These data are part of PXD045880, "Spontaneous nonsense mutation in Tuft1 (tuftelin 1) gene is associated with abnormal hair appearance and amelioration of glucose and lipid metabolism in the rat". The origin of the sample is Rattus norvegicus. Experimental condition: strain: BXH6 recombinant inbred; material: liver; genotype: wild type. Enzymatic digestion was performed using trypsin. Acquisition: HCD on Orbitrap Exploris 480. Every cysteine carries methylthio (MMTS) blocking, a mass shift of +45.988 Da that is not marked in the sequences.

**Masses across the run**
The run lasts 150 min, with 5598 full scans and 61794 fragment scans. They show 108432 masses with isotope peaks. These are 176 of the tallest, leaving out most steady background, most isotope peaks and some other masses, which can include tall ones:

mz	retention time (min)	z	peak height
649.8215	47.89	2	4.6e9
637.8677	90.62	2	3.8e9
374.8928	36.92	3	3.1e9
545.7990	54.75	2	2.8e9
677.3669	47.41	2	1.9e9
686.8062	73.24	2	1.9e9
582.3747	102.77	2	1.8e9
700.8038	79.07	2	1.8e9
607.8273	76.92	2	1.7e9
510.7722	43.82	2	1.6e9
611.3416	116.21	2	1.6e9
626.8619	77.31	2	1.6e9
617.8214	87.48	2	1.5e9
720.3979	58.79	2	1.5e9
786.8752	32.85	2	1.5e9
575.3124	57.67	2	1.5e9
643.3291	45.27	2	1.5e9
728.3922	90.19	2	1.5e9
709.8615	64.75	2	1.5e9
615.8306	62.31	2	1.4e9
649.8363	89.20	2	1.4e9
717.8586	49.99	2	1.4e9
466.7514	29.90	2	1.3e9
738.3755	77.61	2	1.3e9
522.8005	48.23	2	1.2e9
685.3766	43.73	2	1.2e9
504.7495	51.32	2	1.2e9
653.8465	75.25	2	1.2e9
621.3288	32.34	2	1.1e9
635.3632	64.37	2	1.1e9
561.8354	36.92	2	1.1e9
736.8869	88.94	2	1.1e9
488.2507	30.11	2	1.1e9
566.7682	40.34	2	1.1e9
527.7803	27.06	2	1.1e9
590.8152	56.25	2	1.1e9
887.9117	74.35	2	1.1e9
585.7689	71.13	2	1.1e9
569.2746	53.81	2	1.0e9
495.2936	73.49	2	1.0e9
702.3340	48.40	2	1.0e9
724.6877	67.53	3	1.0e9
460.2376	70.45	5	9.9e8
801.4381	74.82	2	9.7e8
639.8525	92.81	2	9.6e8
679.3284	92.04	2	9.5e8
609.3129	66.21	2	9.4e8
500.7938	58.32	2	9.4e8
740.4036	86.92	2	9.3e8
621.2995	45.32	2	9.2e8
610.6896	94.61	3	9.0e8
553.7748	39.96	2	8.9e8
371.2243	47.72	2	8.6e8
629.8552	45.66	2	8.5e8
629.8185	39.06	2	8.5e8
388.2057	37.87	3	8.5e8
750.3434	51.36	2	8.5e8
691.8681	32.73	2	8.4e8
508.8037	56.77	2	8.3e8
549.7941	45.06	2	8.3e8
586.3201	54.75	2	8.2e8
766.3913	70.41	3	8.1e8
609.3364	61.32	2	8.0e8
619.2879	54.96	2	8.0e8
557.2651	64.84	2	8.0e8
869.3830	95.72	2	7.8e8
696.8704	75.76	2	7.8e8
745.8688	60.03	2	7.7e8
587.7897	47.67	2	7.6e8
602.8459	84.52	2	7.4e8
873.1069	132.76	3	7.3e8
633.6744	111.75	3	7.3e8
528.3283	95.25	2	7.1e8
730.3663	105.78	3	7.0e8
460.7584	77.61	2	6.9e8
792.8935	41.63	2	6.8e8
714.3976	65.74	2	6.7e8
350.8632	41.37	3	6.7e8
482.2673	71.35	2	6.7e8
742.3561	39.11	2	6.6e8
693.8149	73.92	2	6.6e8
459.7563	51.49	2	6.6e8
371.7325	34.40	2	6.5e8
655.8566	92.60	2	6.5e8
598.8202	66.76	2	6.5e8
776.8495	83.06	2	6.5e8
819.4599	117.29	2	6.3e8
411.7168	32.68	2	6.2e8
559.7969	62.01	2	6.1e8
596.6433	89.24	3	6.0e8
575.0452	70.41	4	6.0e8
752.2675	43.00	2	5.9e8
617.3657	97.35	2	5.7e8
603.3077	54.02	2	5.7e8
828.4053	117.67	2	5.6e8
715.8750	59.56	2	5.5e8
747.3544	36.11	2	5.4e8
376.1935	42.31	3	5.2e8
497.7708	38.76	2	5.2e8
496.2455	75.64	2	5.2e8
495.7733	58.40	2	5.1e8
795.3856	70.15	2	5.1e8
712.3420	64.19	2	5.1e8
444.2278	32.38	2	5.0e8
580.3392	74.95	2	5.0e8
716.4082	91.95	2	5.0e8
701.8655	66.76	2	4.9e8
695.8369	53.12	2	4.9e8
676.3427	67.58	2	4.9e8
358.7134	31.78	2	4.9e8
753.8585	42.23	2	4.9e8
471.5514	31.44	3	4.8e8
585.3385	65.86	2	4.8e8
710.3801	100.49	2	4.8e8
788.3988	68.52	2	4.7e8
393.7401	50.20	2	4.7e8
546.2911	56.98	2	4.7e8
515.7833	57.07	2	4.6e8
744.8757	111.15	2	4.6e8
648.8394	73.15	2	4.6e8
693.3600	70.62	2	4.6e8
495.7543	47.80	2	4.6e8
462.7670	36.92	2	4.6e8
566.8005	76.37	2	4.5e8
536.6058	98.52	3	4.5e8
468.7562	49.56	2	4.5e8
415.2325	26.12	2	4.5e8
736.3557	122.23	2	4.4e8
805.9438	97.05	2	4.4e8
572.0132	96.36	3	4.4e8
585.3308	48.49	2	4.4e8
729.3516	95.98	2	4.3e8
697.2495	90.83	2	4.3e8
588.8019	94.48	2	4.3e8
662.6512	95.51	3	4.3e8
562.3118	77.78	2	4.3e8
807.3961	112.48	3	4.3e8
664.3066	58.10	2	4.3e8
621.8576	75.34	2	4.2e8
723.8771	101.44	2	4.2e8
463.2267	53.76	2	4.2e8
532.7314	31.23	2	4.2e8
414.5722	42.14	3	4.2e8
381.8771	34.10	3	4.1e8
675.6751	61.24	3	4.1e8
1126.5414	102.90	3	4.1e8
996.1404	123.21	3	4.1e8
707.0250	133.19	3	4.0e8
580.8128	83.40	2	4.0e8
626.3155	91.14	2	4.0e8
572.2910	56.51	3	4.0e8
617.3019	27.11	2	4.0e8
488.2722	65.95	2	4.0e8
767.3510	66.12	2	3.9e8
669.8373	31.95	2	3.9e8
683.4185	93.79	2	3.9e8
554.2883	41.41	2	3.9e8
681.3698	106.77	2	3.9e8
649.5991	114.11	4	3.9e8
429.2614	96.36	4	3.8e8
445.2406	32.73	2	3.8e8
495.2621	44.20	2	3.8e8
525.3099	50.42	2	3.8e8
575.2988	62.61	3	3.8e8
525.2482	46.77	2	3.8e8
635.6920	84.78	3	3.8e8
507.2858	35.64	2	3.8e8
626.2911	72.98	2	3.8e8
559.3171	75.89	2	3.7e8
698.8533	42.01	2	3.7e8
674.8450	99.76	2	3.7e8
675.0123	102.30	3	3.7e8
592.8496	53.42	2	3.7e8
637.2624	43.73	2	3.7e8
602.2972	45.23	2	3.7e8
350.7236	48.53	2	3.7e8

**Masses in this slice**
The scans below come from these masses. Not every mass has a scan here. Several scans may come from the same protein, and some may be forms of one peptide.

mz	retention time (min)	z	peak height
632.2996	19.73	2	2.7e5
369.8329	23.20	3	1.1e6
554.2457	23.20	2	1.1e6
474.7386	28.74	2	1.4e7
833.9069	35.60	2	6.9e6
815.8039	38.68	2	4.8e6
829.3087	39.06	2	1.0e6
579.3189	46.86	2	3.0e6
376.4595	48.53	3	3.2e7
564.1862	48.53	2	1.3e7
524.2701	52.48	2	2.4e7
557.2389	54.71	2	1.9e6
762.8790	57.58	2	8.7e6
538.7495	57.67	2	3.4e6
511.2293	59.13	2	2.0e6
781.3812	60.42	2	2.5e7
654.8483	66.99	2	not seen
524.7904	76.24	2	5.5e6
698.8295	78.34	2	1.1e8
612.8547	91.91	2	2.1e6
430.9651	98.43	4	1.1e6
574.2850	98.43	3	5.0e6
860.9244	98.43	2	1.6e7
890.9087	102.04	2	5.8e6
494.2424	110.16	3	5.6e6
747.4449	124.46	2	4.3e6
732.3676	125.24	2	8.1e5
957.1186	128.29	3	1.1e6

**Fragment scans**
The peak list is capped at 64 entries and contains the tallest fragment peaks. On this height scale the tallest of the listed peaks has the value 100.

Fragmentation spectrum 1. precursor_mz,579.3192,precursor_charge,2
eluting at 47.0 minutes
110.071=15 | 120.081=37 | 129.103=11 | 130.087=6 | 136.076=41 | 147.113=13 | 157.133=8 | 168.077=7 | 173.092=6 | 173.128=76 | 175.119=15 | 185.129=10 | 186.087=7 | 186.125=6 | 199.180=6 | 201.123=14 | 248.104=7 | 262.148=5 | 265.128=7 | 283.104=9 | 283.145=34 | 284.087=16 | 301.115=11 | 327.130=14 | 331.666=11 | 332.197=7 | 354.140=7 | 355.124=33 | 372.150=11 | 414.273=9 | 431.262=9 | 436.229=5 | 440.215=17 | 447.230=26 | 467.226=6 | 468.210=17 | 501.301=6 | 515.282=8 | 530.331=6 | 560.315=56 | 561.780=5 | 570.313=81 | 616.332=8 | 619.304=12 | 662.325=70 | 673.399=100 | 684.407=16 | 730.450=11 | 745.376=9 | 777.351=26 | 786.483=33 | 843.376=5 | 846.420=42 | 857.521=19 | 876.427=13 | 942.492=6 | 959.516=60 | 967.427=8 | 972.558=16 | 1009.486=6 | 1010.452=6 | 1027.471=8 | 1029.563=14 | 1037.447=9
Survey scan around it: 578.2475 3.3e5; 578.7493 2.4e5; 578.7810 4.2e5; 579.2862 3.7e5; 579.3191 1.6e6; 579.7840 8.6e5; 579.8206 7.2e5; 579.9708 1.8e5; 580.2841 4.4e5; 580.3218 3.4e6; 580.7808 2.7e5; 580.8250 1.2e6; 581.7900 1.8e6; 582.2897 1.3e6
First choice: QGDAIIINASR - 0.99
Protein: Probable imidazolonepropionase (Amdhd1, D4AAV1)
Interpreted peaks: 157.133 internal AI-CO, 168.077 b2-H2O, 175.119 y1, 185.129 internal AI, 186.087 b2, 262.148 y2, 283.104 b3-H2O, 284.087 b3-NH3, 301.115 b3, 354.140 b4-H2O, 355.124 b4-NH3, 372.150 b4, 447.230 y4, 467.226 b5-H2O, 468.210 b5-NH3, 560.315 y5, 570.313 parent-H2O^2, 673.399 y6, 786.483 y7, 857.521 y8, 1029.563 y10

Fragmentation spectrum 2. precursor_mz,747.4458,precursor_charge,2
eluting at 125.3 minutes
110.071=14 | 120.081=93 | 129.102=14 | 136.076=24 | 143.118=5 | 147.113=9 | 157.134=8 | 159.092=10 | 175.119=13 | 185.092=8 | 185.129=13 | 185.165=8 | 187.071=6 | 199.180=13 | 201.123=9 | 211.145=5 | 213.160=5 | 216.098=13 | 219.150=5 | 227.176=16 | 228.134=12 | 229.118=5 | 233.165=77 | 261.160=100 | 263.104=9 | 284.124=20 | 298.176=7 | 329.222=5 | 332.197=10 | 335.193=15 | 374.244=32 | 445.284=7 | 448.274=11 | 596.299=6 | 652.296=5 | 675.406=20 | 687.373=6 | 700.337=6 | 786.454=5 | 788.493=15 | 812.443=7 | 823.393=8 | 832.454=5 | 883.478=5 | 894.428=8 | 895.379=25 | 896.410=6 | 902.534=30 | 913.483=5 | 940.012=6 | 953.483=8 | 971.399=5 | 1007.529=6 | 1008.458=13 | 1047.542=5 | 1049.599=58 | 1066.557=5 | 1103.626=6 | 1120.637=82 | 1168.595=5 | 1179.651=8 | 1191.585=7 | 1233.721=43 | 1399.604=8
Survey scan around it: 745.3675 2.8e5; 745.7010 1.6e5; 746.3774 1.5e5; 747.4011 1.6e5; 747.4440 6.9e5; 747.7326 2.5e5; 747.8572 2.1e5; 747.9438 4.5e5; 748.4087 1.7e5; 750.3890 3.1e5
First choice: FLIAFNINLLSTK - 0.99
Protein: Formimidoyltransferase-cyclodeaminase (Ftcd, O88618)
Interpreted peaks: 120.081 immonium F, 129.102 y1-H2O, 147.113 y1, 157.134 internal IA-CO, 185.129 internal IA, 199.180 internal LI-CO, 201.123 internal LS, 227.176 internal LI, 228.134 internal NI, 233.165 a2, 261.160 b2, 332.197 internal IAF, 335.193 y3, 374.244 b3, 445.284 b4, 448.274 y4, 675.406 y6, 788.493 y7, 902.534 y8, 1049.599 y9, 1120.637 y10, 1233.721 y11

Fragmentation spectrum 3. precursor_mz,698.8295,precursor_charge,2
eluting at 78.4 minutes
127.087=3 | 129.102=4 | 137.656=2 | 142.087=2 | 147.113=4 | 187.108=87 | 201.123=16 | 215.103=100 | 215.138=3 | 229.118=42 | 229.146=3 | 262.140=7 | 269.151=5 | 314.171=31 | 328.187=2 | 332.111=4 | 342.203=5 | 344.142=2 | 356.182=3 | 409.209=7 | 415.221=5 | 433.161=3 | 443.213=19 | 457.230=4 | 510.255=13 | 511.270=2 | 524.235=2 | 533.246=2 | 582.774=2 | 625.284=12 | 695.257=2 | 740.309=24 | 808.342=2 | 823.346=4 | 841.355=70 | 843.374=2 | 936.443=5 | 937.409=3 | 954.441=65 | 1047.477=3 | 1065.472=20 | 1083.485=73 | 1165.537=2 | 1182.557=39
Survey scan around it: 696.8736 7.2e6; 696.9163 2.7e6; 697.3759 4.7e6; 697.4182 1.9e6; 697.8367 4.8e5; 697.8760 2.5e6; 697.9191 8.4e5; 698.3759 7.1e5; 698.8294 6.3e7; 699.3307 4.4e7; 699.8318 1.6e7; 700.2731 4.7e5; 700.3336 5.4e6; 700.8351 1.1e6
First choice: DVVELTDDTFDK - 0.99
Protein: Protein disulfide-isomerase A6 (Pdia6, Q63081)
Interpreted peaks: 129.102 y1-H2O, 147.113 y1, 187.108 a2, 201.123 internal VE-CO, 215.103 b2, 215.138 internal LT, 229.118 internal VE, 262.140 y2, 314.171 b3, 328.187 internal VVE, 332.111 internal TDD, 342.203 internal VEL, 409.209 y3, 415.221 a4, 443.213 b4, 510.255 y4, 582.774 y10-H2O^2, 625.284 y5, 740.309 y6, 823.346 y7-H2O, 841.355 y7, 937.409 y8-NH3, 954.441 y8, 1065.472 y9-H2O, 1083.485 y9, 1165.537 y10-NH3, 1182.557 y10

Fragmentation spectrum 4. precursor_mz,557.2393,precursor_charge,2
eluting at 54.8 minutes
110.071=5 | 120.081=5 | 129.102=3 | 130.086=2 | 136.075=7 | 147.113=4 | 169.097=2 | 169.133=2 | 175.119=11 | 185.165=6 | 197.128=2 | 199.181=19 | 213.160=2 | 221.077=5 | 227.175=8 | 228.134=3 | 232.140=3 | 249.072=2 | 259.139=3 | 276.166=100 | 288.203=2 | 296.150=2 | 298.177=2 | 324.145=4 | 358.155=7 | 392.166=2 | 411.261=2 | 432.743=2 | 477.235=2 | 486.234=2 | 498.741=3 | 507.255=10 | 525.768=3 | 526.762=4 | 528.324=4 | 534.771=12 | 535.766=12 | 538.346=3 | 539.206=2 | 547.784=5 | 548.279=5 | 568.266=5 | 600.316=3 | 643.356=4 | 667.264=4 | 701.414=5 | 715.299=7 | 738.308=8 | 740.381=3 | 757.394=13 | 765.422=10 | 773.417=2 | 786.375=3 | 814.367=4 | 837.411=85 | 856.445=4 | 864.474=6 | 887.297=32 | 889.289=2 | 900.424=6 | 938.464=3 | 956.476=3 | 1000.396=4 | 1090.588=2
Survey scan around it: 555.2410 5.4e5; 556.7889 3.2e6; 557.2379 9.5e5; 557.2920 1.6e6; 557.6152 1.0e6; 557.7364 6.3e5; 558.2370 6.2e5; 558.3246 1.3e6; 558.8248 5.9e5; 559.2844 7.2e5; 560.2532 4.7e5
First choice: IICAQQCSR - 0.99
Protein: Receptor protein-tyrosine kinase (Egfr, A0ABK0LZB0)
Interpreted peaks: 175.119 y1, 199.181 a2, 227.175 b2, 539.206 y4, 667.264 y5, 738.308 y6, 887.297 y7

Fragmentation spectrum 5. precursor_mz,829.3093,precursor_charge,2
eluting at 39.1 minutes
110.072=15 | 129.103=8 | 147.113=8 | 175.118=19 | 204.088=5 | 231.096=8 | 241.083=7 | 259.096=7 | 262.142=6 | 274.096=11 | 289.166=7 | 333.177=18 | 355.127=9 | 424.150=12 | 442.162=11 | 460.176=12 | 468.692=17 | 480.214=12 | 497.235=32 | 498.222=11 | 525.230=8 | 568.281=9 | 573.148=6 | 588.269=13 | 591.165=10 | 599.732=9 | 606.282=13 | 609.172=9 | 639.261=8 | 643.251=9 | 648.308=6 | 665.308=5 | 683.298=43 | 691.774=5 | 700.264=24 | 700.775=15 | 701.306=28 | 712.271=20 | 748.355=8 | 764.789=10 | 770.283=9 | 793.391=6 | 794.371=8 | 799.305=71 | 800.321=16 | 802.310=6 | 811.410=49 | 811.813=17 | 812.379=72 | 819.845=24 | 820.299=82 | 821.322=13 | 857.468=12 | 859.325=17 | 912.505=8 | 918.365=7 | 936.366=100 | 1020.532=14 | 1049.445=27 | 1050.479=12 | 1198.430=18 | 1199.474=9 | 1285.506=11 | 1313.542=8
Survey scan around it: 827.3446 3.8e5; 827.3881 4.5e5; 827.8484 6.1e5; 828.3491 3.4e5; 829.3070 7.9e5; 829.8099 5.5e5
First choice: EENSCIHSSCTAER - 0.99
Protein: a variant or close relative of Alpha-1-inhibitor 3 (A1i3, P14046)
Interpreted peaks: 110.072 immonium H, 175.118 y1, 231.096 a2, 241.083 b2-H2O, 259.096 b2, 355.127 b3-H2O, 442.162 b4-H2O, 460.176 b4, 468.692 y8^2, 525.230 y9^2, 591.165 b5-H2O, 599.732 y10^2, 609.172 b5, 643.251 y11^2, 700.264 y12^2, 712.271 y6, 764.789 y13^2, 799.305 y7, 820.299 parent-H2O^2, 918.365 y8-H2O, 936.366 y8, 1049.445 y9, 1198.430 y10

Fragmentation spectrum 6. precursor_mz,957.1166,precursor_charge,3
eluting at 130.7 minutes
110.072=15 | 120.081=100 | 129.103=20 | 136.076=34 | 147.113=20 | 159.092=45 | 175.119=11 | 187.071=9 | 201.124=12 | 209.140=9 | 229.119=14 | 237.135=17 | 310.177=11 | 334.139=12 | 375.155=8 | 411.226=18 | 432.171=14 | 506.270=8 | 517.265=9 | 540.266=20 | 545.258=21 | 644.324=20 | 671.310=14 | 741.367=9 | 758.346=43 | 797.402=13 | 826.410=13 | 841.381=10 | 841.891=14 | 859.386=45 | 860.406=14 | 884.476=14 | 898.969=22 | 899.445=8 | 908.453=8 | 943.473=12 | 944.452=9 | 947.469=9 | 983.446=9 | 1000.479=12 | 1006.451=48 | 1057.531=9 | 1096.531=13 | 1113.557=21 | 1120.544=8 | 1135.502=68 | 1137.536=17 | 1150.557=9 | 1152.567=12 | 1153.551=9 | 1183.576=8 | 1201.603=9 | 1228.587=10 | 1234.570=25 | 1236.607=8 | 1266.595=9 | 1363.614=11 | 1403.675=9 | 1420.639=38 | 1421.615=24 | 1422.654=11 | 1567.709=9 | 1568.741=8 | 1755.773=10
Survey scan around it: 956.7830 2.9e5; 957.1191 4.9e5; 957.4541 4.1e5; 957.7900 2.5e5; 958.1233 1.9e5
First choice: GMWGLVNNAGISTFGEVEFTSMETYK picked at isotope +1 - 0.90
Interpreted peaks: 120.081 immonium F, 129.103 y1-H2O, 136.076 immonium Y, 147.113 y1, 159.092 immonium W, 187.071 internal GE, 201.124 internal IS, 229.119 internal EV, 310.177 y2, 334.139 internal FGE, 375.155 b3, 411.226 y3, 432.171 b4, 517.265 a5, 540.266 y4, 545.258 b5, 644.324 b6, 671.310 y5, 758.346 y6, 841.381 y7-H2O, 859.386 y7, 983.446 b10-NH3, 1000.479 b10, 1006.451 y8, 1096.531 b11-NH3, 1113.557 b11, 1135.502 y9, 1153.551 y21-H2O^2, 1183.576 b12-NH3, 1234.570 y10, 1363.614 y11, 1420.639 y12, 1567.709 y13, 1755.773 y15

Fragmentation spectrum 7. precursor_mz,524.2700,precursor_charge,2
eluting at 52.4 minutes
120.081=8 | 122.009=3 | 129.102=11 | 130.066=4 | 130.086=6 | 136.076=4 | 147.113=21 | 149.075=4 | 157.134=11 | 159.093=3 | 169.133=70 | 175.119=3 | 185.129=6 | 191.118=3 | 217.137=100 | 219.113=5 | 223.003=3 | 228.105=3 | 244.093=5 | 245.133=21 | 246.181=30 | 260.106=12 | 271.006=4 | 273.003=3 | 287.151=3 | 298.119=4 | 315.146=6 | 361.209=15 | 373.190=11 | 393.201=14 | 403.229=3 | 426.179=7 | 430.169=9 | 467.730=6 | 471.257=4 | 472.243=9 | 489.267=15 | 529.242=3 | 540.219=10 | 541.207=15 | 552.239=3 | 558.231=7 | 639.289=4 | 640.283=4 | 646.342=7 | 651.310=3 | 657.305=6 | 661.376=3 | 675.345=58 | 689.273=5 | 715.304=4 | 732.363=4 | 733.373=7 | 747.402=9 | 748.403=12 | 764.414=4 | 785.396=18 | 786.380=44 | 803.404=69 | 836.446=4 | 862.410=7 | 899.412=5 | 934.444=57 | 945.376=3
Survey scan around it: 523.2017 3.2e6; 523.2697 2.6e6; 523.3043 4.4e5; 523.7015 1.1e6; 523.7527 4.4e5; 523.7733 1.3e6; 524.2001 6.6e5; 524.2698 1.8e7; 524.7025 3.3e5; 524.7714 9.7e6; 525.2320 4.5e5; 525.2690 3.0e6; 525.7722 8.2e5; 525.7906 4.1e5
First choice: IMQWQDVK - 0.99
Protein: Alpha-1-inhibitor 3 (A1i3, P14046) (or a close relative)
Interpreted peaks: 129.102 y1-H2O, 130.086 y1-NH3, 147.113 y1, 159.093 immonium W, 217.137 a2, 244.093 internal QD, 245.133 b2, 246.181 y2, 260.106 internal MQ, 287.151 internal QW-CO, 315.146 internal QW, 361.209 y3, 373.190 b3, 393.201 y6-H2O^2, 430.169 internal WQD, 467.730 y7^2, 471.257 y4-H2O, 472.243 y4-NH3, 489.267 y4, 529.242 internal WQDV, 558.231 internal QWQD, 675.345 y5, 785.396 y6-H2O, 786.380 y6-NH3, 803.404 y6, 934.444 y7

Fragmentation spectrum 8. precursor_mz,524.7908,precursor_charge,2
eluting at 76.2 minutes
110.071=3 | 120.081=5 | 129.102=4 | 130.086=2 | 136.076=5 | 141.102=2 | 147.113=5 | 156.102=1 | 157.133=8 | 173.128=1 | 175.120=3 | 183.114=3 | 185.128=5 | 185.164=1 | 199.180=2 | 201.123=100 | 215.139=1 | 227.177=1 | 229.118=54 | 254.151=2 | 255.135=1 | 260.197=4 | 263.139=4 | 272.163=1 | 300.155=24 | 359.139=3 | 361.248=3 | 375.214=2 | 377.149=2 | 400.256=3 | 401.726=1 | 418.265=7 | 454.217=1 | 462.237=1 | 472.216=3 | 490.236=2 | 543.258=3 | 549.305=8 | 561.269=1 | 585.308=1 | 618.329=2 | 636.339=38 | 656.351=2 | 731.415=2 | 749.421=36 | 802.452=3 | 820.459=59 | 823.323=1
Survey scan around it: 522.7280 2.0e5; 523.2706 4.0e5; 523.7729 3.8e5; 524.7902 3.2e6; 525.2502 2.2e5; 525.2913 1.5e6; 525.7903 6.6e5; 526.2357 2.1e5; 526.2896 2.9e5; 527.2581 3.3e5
First choice: DLALSMGTIK - 0.99
Protein: Alpha-1-inhibitor 3 (A1i3, P14046) (or a close relative)
Interpreted peaks: 129.102 y1-H2O, 130.086 y1-NH3, 147.113 y1, 157.133 internal LA-CO, 185.128 internal LA, 201.123 a2, 215.139 internal TI, 229.118 b2, 260.197 y2, 272.163 a3, 300.155 b3, 361.248 y3, 375.214 y7^2, 377.149 internal SMGT, 400.256 y4-H2O, 401.726 y8-H2O^2, 418.265 y4, 549.305 y5, 618.329 y6-H2O, 636.339 y6, 731.415 y7-H2O, 749.421 y7, 802.452 y8-H2O, 820.459 y8

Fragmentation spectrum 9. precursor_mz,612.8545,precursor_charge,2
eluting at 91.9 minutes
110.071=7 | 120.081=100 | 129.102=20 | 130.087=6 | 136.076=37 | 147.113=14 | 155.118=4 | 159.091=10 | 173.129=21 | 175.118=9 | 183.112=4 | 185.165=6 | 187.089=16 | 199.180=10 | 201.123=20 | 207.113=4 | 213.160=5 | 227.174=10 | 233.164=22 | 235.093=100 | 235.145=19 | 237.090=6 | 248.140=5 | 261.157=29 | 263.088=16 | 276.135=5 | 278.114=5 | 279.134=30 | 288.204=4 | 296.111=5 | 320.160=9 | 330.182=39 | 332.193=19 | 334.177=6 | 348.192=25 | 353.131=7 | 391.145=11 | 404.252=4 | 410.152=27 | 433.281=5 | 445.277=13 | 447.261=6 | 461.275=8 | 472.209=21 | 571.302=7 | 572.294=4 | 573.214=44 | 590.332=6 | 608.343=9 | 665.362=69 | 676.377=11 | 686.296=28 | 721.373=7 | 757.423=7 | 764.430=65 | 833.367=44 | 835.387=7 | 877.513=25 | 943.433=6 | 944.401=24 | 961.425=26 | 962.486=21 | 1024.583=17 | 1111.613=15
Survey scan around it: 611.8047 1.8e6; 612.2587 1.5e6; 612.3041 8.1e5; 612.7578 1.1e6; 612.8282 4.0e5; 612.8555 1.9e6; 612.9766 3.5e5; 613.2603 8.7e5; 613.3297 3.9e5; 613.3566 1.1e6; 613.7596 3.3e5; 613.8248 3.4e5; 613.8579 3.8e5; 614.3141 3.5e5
First choice: LSFLVGYIANK - 0.99
Protein: Glutamine--tRNA ligase (Qars1, Q66H61)
Interpreted peaks: 120.081 immonium F, 129.102 y1-H2O, 130.087 y1-NH3, 136.076 immonium Y, 147.113 y1, 173.129 a2, 183.112 b2-H2O, 185.165 internal LV-CO, 201.123 b2, 213.160 internal LV, 261.157 y2, 320.160 internal VGY, 330.182 b3-H2O, 332.193 y3, 334.177 internal GYI, 348.192 b3, 433.281 a4, 445.277 y4, 447.261 internal SFLV, 461.275 b4, 608.343 y5, 665.362 y6, 764.430 y7, 877.513 y8, 1024.583 y9, 1111.613 y10
Likely interfering peptide: CIQFIYGGCK (2+, m/z 612.26): 263.088 b2, 296.111 y2, 353.131 y3, 391.145 b3, 410.152 y4, 573.214 y5, 686.296 y6, 833.367 y7, 961.425 y8

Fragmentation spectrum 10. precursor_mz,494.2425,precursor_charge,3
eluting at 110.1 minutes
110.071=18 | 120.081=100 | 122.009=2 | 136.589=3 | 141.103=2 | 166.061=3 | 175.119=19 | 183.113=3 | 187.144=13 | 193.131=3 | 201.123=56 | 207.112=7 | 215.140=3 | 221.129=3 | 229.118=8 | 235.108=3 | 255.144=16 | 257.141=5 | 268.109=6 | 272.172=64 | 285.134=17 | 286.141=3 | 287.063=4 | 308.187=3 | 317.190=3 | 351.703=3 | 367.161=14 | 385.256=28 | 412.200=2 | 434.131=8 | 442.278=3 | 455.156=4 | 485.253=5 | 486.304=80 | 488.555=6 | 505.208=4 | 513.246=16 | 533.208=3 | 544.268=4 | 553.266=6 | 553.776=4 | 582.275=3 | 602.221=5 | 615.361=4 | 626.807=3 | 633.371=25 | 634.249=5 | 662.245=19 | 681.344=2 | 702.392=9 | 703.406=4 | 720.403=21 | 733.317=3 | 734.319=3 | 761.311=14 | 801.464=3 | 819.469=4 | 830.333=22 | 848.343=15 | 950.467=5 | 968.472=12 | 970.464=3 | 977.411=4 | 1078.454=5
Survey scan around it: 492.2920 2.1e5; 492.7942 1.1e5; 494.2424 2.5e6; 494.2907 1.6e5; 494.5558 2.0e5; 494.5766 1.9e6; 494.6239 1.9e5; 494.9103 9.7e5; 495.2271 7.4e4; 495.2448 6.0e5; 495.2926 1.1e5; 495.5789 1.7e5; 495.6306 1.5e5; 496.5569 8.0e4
First choice: DLFHCVSFTIPR - 0.75; DLFHCVSFTLPR - 0.25
The I/L forms fit the peaks equally well.
Protein: Alpha-1-inhibitor 3 (A1i3, P14046)
Interpreted peaks under the best match: 110.071 immonium H, 120.081 immonium F, 136.589 y2^2, 175.119 y1, 187.144 internal TI-CO, 193.131 y3^2, 201.123 a2, 207.112 internal SF-CO, 215.140 internal TI, 229.118 b2, 235.108 internal SF, 255.144 y2-NH3, 257.141 internal FH-CO, 272.172 y2, 285.134 internal FH, 287.063 internal HC, 308.187 y5-H2O^2, 317.190 y5^2, 351.703 y6-H2O^2, 385.256 y3, 434.131 internal FHC, 485.253 a4, 486.304 y4, 513.246 b4, 544.268 y9-H2O^2, 553.266 y9^2, 615.361 y5-H2O, 626.807 y10^2, 633.371 y5, 634.249 a5, 662.245 b5, 702.392 y6-H2O, 720.403 y6, 733.317 a6, 761.311 b6, 801.464 y7-H2O, 819.469 y7, 830.333 b7-H2O, 848.343 b7, 950.467 y8-H2O, 968.472 y8, 1078.454 b9-H2O

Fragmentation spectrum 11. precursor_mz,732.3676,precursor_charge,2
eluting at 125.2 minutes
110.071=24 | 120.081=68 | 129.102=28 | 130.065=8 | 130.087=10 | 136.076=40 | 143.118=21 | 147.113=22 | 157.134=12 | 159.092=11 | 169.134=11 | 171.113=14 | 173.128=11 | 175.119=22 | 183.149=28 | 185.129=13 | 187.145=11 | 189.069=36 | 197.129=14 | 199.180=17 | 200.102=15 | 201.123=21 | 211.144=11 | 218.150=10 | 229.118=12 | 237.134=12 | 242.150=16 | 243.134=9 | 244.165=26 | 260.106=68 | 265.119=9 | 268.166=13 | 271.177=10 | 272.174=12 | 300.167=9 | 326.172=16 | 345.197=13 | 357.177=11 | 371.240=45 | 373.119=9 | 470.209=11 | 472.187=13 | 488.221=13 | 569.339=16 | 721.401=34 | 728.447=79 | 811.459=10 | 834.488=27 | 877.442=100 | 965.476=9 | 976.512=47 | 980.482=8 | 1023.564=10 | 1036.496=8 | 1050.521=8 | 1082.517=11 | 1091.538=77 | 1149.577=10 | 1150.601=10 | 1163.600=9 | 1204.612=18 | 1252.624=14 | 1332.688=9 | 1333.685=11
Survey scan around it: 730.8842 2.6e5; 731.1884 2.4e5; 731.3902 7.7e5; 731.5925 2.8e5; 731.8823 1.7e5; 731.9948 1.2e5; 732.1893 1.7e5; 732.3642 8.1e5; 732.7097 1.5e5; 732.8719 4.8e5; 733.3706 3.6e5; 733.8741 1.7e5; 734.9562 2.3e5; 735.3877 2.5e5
First choice: MGALDVCPFIPVR - 0.99
Protein: Formimidoyltransferase-cyclodeaminase (Ftcd, O88618)
Interpreted peaks: 120.081 immonium F, 157.134 internal AL-CO, 169.134 internal PV-CO, 175.119 y1, 183.149 internal IP-CO, 185.129 internal AL, 189.069 b2, 197.129 internal PV, 201.123 internal LD-CO, 211.144 internal IP, 229.118 internal LD, 242.150 internal GAL, 260.106 b3, 357.177 internal GALD, 371.240 y3, 470.209 b5-H2O, 488.221 b5, 728.447 y6, 877.442 y7, 976.512 y8, 1091.538 y9, 1204.612 y10, 1332.688 y12, 1333.685 y12 iso1

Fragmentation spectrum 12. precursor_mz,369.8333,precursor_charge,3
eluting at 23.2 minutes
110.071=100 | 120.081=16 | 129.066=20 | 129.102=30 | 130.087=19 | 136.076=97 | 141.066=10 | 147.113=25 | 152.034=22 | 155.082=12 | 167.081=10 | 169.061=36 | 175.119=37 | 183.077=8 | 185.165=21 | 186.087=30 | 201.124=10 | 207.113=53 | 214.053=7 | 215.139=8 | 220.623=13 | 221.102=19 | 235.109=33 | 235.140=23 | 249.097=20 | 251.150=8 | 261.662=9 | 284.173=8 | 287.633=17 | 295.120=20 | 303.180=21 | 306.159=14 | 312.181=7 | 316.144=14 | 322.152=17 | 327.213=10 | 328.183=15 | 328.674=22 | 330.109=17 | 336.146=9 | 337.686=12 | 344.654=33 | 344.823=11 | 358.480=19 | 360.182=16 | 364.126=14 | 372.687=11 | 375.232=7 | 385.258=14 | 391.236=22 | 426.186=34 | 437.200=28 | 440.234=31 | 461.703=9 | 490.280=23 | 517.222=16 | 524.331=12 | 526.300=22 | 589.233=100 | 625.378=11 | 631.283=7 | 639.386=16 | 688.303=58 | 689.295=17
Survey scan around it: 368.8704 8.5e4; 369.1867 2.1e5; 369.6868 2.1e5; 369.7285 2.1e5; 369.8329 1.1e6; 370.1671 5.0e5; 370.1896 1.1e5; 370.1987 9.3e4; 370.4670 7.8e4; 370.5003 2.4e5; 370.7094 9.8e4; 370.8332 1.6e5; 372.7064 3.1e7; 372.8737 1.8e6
First choice: GQAYVCHQR - 0.99
Protein: Glutamine--tRNA ligase (Qars1, Q66H61)
Interpreted peaks: 110.071 immonium H, 136.076 immonium Y, 169.061 b2-NH3, 175.119 y1, 186.087 b2, 207.113 internal AY-CO, 220.623 y3^2, 235.109 internal AY, 295.120 y4^2, 303.180 y2, 336.146 y5-NH3^2, 344.654 y5^2, 426.186 y6^2, 440.234 y3, 461.703 y7^2, 517.222 y8-NH3^2, 589.233 y4, 688.303 y5

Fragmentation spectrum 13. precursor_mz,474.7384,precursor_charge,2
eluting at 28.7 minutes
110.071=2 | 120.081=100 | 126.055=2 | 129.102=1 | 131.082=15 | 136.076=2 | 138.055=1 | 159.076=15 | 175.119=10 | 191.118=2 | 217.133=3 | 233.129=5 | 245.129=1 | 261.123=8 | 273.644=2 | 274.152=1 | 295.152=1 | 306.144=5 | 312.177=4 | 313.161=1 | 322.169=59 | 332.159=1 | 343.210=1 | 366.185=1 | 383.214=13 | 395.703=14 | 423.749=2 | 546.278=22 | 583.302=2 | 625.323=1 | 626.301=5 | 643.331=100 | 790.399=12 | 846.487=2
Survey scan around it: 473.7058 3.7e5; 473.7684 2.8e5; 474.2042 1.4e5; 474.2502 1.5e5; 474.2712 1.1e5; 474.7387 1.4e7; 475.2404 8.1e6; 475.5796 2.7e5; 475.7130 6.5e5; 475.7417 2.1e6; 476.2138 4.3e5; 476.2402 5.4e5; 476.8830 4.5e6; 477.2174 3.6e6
First choice: SAFPYAHR - 0.99
Protein: Phosphopantothenate--cysteine ligase (Ppcs, D4A6X7)
Interpreted peaks: 110.071 immonium H, 120.081 immonium F, 131.082 a2, 136.076 immonium Y, 159.076 b2, 175.119 y1, 217.133 internal FP-CO, 233.129 internal PY-CO, 245.129 internal FP, 261.123 internal PY, 273.644 y4^2, 295.152 y2-NH3, 306.144 b3, 312.177 y2, 322.169 y5^2, 332.159 internal PYA, 366.185 y3-NH3, 383.214 y3, 395.703 y6^2, 546.278 y4, 626.301 y5-NH3, 643.331 y5, 790.399 y6

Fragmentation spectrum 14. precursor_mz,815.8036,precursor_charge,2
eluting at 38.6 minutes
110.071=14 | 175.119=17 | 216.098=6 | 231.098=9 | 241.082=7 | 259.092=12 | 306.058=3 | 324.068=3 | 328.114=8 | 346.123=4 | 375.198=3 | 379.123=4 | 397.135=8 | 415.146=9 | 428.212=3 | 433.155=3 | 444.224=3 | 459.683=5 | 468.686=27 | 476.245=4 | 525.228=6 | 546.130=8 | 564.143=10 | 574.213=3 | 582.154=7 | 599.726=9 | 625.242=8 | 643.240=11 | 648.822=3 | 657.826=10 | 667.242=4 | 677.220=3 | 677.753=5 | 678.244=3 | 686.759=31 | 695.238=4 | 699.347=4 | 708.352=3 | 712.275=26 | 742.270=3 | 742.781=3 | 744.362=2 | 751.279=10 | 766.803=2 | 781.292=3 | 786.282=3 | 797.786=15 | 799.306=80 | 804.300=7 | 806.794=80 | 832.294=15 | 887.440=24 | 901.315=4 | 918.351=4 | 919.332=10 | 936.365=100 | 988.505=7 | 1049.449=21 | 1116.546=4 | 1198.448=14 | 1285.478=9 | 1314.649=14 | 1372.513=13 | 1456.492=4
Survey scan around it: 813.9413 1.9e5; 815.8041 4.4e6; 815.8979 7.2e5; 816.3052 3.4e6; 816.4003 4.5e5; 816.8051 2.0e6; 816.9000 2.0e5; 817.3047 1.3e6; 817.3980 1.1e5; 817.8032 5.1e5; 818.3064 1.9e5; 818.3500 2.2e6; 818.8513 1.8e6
First choice: EESSCIHSSCTAER - 0.99
Protein: Alpha-1-inhibitor 3 (A1i3, P14046) (or a close relative)
Interpreted peaks: 110.071 immonium H, 175.119 y1, 231.098 a2, 241.082 b2-H2O, 259.092 b2, 306.058 internal SSC-H2O, 324.068 internal SSC, 328.114 b3-H2O, 346.123 b3, 375.198 y3, 415.146 b4-H2O, 433.155 b4, 459.683 y8-H2O^2, 468.686 y8^2, 476.245 y4, 525.228 y9^2, 564.143 b5-H2O, 582.154 b5, 599.726 y10^2, 625.242 y5, 643.240 y11^2, 667.242 a6, 677.220 b6-H2O, 677.753 y12-H2O^2, 678.244 y12-NH3^2, 686.759 y12^2, 695.238 b6, 712.275 y6, 742.270 y13-H2O^2, 751.279 y13^2, 781.292 y7-H2O, 799.306 y7, 804.300 a7, 806.794 parent-H2O^2, 832.294 b7, 901.315 b8-H2O, 918.351 y8-H2O, 919.332 b8, 936.365 y8, 1049.449 y9, 1198.448 y10, 1285.478 y11, 1372.513 y12, 1456.492 b13

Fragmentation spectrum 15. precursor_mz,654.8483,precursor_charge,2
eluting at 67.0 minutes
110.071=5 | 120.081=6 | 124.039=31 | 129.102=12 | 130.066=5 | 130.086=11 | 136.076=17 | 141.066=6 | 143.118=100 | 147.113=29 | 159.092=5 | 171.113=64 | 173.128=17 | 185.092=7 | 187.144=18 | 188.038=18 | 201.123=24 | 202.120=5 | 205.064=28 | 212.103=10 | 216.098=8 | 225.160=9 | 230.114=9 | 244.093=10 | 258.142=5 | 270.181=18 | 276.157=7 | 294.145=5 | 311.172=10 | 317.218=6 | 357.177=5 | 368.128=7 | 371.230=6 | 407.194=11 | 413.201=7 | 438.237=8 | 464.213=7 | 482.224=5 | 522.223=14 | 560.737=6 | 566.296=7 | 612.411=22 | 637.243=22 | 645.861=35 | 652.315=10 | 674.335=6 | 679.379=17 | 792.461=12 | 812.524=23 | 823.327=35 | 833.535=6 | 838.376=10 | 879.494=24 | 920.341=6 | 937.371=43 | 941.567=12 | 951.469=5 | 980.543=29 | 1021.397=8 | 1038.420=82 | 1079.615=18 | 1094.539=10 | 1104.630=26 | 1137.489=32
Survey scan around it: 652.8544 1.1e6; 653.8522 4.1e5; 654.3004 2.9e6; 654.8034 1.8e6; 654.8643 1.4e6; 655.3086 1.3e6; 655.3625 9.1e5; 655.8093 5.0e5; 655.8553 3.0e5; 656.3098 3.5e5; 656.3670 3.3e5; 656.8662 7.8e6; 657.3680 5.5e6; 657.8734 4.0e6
First choice: GM(ox)YESLPVVAVK - 0.99
Protein: Alpha-1-inhibitor 3 (A1i3, P14046)
Interpreted peaks: 129.102 y1-H2O, 130.086 y1-NH3, 136.076 immonium Y, 141.066 b2-CH4SO, 147.113 y1, 205.064 b2, 317.218 y3, 368.128 b3, 612.411 y6, 812.524 y8, 941.567 y9, 1104.630 y10
Likely interfering peptide: QTVTSLLQAGYK (2+, m/z 654.86): 230.114 b2, 438.237 y4, 566.296 y5, 679.379 y6, 792.461 y7, 879.494 y8, 980.543 y9, 1079.615 y10

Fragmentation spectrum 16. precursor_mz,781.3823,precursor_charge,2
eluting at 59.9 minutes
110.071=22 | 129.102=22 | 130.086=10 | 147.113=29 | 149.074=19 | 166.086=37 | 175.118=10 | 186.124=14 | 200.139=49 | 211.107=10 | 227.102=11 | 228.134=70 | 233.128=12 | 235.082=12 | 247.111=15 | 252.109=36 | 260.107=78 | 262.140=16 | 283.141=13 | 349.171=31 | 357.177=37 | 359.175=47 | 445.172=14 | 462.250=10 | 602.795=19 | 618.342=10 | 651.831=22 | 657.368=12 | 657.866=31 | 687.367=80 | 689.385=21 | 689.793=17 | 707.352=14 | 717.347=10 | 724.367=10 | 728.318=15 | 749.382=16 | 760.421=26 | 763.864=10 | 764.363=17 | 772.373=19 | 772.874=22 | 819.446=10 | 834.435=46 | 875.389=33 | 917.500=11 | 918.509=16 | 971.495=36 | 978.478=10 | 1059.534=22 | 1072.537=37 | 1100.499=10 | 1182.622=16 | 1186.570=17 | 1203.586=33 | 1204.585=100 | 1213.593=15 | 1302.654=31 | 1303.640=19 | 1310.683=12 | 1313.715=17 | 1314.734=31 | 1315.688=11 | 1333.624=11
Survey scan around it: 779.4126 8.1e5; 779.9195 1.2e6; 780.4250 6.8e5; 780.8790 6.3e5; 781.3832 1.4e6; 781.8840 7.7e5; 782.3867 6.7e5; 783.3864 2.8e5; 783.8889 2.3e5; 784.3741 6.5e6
First choice: MQVMTHFPGAISDK - 0.99
Protein: D-beta-hydroxybutyrate dehydrogenase, mitochondrial (Bdh1, P29147)
Interpreted peaks: 110.071 immonium H, 129.102 y1-H2O, 130.086 y1-NH3, 147.113 y1, 200.139 internal QV-CO, 228.134 internal QV, 260.107 b2, 262.140 y2, 349.171 y3, 359.175 b3, 462.250 y4, 651.831 y12^2, 687.367 y7, 707.352 y13-NH3^2, 728.318 b6, 772.373 parent-H2O^2, 772.874 parent-NH3^2, 834.435 y8, 875.389 b7, 971.495 y9, 1072.537 y10, 1100.499 b10, 1186.570 y11-NH3, 1203.586 y11, 1213.593 b11, 1302.654 y12

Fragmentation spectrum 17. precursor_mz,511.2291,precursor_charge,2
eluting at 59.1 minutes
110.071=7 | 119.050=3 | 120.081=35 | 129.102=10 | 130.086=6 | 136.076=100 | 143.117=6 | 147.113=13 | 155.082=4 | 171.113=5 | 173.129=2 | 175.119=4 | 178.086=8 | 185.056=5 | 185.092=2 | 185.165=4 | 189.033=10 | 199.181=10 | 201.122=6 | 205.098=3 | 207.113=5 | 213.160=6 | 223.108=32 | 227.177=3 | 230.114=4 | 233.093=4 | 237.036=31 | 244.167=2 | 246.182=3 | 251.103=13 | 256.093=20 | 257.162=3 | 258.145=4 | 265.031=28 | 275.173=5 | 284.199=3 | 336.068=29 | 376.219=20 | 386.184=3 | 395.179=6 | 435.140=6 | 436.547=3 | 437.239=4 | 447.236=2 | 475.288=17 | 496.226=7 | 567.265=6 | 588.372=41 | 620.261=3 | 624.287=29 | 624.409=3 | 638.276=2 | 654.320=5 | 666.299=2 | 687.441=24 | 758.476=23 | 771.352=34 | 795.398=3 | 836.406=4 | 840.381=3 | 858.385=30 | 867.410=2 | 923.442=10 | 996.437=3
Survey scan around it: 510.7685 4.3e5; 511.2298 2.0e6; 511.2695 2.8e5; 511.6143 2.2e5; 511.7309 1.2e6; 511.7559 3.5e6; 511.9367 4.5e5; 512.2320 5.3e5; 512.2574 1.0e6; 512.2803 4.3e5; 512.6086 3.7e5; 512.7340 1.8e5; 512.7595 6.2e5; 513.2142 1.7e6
First choice: YSFGATCVK - 0.99
Protein: Receptor protein-tyrosine kinase (Egfr, A0ABK0LZB0)
Interpreted peaks: 120.081 immonium F, 129.102 y1-H2O, 130.086 y1-NH3, 136.076 immonium Y, 147.113 y1, 205.098 internal FG, 223.108 a2, 230.114 internal GAT, 233.093 b2-H2O, 246.182 y2, 251.103 b2, 386.184 y7^2, 395.179 y3, 496.226 y4, 567.265 y5, 624.287 y6, 771.352 y7, 840.381 y8-H2O, 858.385 y8
Likely interfering peptide: DCAVIVTQK (2+, m/z 511.76): 265.031 b2, 275.173 y2, 336.068 b3, 376.219 y3, 435.140 b4, 475.288 y4, 588.372 y5, 687.441 y6, 758.476 y7

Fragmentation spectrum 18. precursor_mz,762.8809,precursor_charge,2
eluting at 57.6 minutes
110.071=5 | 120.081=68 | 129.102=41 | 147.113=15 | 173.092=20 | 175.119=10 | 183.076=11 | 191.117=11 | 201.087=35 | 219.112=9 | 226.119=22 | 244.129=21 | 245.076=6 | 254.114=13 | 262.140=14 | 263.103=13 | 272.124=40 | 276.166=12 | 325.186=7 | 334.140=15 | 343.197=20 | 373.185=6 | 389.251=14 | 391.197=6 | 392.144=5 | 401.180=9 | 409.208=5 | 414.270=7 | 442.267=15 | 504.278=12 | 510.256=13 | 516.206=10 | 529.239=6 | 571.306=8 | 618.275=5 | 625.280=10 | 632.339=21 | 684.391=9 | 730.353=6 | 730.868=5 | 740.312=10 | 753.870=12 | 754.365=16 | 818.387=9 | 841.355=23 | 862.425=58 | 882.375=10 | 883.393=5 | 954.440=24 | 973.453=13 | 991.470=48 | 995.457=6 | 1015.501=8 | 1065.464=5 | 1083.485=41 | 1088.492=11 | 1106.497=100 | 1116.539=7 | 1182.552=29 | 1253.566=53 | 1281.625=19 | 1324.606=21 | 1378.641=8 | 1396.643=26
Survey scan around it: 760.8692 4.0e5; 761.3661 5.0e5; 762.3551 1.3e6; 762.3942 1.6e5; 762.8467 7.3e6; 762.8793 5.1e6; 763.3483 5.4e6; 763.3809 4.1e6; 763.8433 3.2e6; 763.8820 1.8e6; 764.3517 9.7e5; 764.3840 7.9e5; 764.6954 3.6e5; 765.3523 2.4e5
Relative to scan 3, this peptide measures about 128.10 Da heavier. Shared peaks include scan 3's y3, y4, y5, y6, y7, y8, y9 and y10. Shifted by that mass: that scan's b2 to 343.197 (b3 here), b3 to 442.267 (b4 here), b4 to 571.306 (b5 here).
First choice: KDVVELTDDTFDK - 0.99
Protein: Protein disulfide-isomerase A6 (Pdia6, Q63081)
Interpreted peaks: 120.081 immonium F, 129.102 y1-H2O, 147.113 y1, 226.119 b2-H2O, 244.129 b2, 262.140 y2, 263.103 internal FD, 325.186 b3-H2O, 343.197 b3, 391.197 y3-H2O, 409.208 y3, 414.270 a4, 442.267 b4, 510.256 y4, 571.306 b5, 625.280 y5, 684.391 b6, 740.312 y6, 753.870 parent-H2O^2, 754.365 parent-NH3^2, 841.355 y7, 954.440 y8, 1015.501 b9, 1065.464 y9-H2O, 1083.485 y9, 1116.539 b10, 1182.552 y10, 1281.625 y11, 1378.641 b12, 1396.643 y12
Likely interfering peptide: EAAFDETEQDLTR (2+, m/z 762.84): 175.119 y1, 201.087 b2, 272.124 b3, 276.166 y2, 389.251 y3, 504.278 y4, 632.339 y5, 862.425 y7, 991.470 y8, 1106.497 y9, 1253.566 y10, 1324.606 y11

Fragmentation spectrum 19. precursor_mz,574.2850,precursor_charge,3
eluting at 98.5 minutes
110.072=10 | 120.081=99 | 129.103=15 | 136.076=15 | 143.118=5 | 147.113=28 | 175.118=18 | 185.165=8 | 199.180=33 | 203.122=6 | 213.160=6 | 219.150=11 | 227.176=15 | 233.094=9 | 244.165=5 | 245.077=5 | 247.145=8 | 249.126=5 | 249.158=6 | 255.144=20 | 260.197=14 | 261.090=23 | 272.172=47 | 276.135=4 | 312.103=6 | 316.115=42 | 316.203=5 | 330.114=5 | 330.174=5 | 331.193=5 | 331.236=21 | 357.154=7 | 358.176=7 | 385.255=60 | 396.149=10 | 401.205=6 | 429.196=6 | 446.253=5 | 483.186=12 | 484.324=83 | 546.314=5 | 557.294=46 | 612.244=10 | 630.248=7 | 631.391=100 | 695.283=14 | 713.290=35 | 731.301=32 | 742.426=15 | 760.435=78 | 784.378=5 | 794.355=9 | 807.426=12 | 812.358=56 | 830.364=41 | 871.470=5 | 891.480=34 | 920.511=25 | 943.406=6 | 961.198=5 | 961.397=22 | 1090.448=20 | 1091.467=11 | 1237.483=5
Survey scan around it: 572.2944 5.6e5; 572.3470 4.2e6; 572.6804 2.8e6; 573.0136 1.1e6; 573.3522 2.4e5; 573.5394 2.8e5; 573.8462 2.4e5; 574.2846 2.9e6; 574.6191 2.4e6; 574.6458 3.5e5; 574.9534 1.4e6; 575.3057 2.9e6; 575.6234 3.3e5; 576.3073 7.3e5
First choice: EEHSFTVMEFVLPR - 0.99
Protein: Alpha-1-inhibitor 3 (A1i3, P14046) (or a close relative)
Interpreted peaks: 110.072 immonium H, 120.081 immonium F, 175.118 y1, 185.165 internal VL-CO, 213.160 internal VL, 219.150 internal FV-CO, 233.094 b4-H2O^2, 247.145 internal FV, 255.144 y2-NH3, 261.090 internal ME, 272.172 y2, 316.203 y5^2, 357.154 b6-H2O^2, 385.255 y3, 396.149 b3, 483.186 b4, 484.324 y4, 612.244 b5-H2O, 630.248 b5, 631.391 y5, 713.290 b6-H2O, 731.301 b6, 742.426 y6-H2O, 760.435 y6, 812.358 b7-H2O, 830.364 b7, 891.480 y7, 943.406 b8-H2O, 961.397 b8, 1090.448 b9

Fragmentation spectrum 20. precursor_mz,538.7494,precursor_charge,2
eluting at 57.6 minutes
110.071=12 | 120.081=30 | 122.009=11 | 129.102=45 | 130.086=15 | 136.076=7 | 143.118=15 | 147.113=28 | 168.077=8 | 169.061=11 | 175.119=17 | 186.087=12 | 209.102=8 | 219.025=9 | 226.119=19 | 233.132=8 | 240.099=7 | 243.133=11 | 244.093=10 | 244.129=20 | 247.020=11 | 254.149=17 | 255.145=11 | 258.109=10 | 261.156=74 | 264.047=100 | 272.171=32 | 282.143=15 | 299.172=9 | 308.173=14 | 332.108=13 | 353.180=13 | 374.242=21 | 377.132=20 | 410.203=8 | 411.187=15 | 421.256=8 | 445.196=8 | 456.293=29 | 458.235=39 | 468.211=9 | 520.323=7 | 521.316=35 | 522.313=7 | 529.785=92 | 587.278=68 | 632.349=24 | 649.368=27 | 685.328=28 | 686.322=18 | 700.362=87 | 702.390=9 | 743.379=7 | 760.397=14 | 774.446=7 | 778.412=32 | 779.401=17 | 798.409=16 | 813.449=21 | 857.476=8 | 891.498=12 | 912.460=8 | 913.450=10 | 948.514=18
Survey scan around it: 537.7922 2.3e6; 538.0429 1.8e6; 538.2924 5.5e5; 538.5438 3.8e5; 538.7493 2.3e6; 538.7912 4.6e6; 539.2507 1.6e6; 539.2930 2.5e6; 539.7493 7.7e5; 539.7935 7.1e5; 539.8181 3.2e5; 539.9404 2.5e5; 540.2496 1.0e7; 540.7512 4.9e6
First choice: CNILEGEPR - 0.99
Protein: Receptor protein-tyrosine kinase (Egfr, A0ABK0LZB0)
Interpreted peaks: 122.009 a1, 175.119 y1, 247.020 b2-NH3, 255.145 y2-NH3, 264.047 b2, 272.171 y2, 377.132 b3, 458.235 y4, 587.278 y5, 700.362 y6, 813.449 y7

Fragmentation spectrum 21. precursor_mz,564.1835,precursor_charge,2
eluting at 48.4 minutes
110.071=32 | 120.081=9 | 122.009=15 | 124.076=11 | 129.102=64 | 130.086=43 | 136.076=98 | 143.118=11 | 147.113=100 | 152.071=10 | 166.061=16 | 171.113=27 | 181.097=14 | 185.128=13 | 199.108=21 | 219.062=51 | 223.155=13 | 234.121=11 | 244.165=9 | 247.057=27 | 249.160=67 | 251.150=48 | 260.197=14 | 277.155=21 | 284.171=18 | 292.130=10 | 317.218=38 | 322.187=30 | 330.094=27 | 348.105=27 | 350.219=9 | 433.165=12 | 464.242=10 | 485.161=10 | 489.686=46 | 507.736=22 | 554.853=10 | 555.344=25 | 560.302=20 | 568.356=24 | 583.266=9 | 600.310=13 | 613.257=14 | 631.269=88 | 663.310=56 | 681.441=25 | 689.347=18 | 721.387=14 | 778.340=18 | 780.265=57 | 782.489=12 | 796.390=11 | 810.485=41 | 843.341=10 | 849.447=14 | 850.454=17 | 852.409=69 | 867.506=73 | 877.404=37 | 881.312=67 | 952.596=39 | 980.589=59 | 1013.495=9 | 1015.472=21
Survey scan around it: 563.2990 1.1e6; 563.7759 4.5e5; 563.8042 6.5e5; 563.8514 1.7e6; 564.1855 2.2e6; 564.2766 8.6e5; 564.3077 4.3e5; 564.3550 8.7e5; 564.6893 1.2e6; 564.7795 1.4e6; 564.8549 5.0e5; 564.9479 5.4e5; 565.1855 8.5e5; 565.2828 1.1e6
First choice: CPTCPTCHK - 0.99
Protein: Ig gamma-2B chain C region (Igh-1a, P20761)
Interpreted peaks: 110.071 immonium H, 122.009 a1, 129.102 y1-H2O, 130.086 y1-NH3, 147.113 y1, 219.062 a2, 247.057 b2, 284.171 y2, 330.094 b3-H2O, 348.105 b3, 433.165 y3, 485.161 internal PTCH, 489.686 y8^2, 613.257 y5-H2O, 631.269 y5, 780.265 y6, 881.312 y7
Likely interfering peptide: RVLQALEGLK (2+, m/z 563.85): 260.197 y2, 317.218 y3, 568.356 b5, 681.441 b6, 810.485 b7, 867.506 b8, 980.589 b9

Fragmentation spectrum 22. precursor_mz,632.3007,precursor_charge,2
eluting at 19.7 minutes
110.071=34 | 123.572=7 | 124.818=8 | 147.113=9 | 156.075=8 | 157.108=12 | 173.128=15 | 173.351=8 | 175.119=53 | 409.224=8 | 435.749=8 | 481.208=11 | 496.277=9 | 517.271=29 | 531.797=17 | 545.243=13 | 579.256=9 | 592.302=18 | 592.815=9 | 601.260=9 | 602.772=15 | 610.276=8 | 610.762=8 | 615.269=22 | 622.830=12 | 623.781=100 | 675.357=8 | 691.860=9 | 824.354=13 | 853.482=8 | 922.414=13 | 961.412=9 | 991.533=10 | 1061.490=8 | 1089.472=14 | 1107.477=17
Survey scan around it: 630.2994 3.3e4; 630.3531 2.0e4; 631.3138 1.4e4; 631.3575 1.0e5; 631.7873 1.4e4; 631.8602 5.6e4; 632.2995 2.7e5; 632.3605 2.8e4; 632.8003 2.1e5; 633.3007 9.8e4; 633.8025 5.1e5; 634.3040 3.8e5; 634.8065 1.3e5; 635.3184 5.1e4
First choice: RGQAYVCHQR - 0.99
Protein: Glutamine--tRNA ligase (Qars1, Q66H61)
Interpreted peaks: 110.071 immonium H, 157.108 y1-H2O, 175.119 y1, 481.208 b8^2, 545.243 b9^2, 623.781 parent-NH3^2, 675.357 b6, 824.354 b7, 961.412 b8, 1089.472 b9, 1107.477 y9

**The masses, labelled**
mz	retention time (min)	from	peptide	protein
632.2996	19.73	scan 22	RGQAYVCHQR	Qars1
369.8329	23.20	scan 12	GQAYVCHQR	Qars1
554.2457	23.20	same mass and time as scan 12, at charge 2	GQAYVCHQR	Qars1
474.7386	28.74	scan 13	SAFPYAHR	Ppcs
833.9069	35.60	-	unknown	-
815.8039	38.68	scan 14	EESSCIHSSCTAER	A1i3 (or a close relative)
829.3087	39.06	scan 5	EENSCIHSSCTAER	a variant or close relative of A1i3
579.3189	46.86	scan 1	QGDAIIINASR	Amdhd1
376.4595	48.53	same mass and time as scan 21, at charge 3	CPTCPTCHK	Igh-1a
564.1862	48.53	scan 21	CPTCPTCHK	Igh-1a
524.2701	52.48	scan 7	IMQWQDVK	A1i3 (or a close relative)
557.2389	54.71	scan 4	IICAQQCSR	Egfr
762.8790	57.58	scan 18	KDVVELTDDTFDK	Pdia6
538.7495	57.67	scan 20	CNILEGEPR	Egfr
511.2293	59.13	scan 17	YSFGATCVK	Egfr
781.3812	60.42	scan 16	MQVMTHFPGAISDK	Bdh1
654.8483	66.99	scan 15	GM(ox)YESLPVVAVK	A1i3
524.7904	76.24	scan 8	DLALSMGTIK	A1i3 (or a close relative)
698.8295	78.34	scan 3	DVVELTDDTFDK	Pdia6
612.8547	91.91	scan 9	LSFLVGYIANK	Qars1
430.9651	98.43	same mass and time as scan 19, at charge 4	EEHSFTVMEFVLPR	A1i3 (or a close relative)
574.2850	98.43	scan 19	EEHSFTVMEFVLPR	A1i3 (or a close relative)
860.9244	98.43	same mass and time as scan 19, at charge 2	EEHSFTVMEFVLPR	A1i3 (or a close relative)
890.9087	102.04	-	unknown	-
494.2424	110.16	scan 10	DLFHCVSFTIPR (I or L uncertain)	A1i3
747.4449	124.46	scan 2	FLIAFNINLLSTK	Ftcd
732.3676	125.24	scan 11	MGALDVCPFIPVR	Ftcd
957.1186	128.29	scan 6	GMWGLVNNAGISTFGEVEFTSMETYK picked at isotope +1	-

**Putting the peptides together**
- Scans 2 and 11: 2 peptides of Formimidoyltransferase-cyclodeaminase (Ftcd, O88618). These scans cover residues 85-97 and 181-193 of its 541 residues.
- Scans 3 and 18: 2 peptides of Protein disulfide-isomerase A6 (Pdia6, Q63081). These scans cover residues 160-172 of its 440 residues.
- Scans 4, 17 and 20: 3 peptides of Receptor protein-tyrosine kinase (Egfr, A0ABK0LZB0). These scans cover residues 218-226, 290-298 and 544-552 of its 1214 residues.
- Scans 5, 7, 8, 10, 14, 15 and 19: 7 peptides of Alpha-1-inhibitor 3 (A1i3, P14046) or of its close relatives.
- Scans 9, 12 and 22: 3 peptides of Glutamine--tRNA ligase (Qars1, Q66H61). These scans cover residues 69-79 and 352-361 of its 775 residues.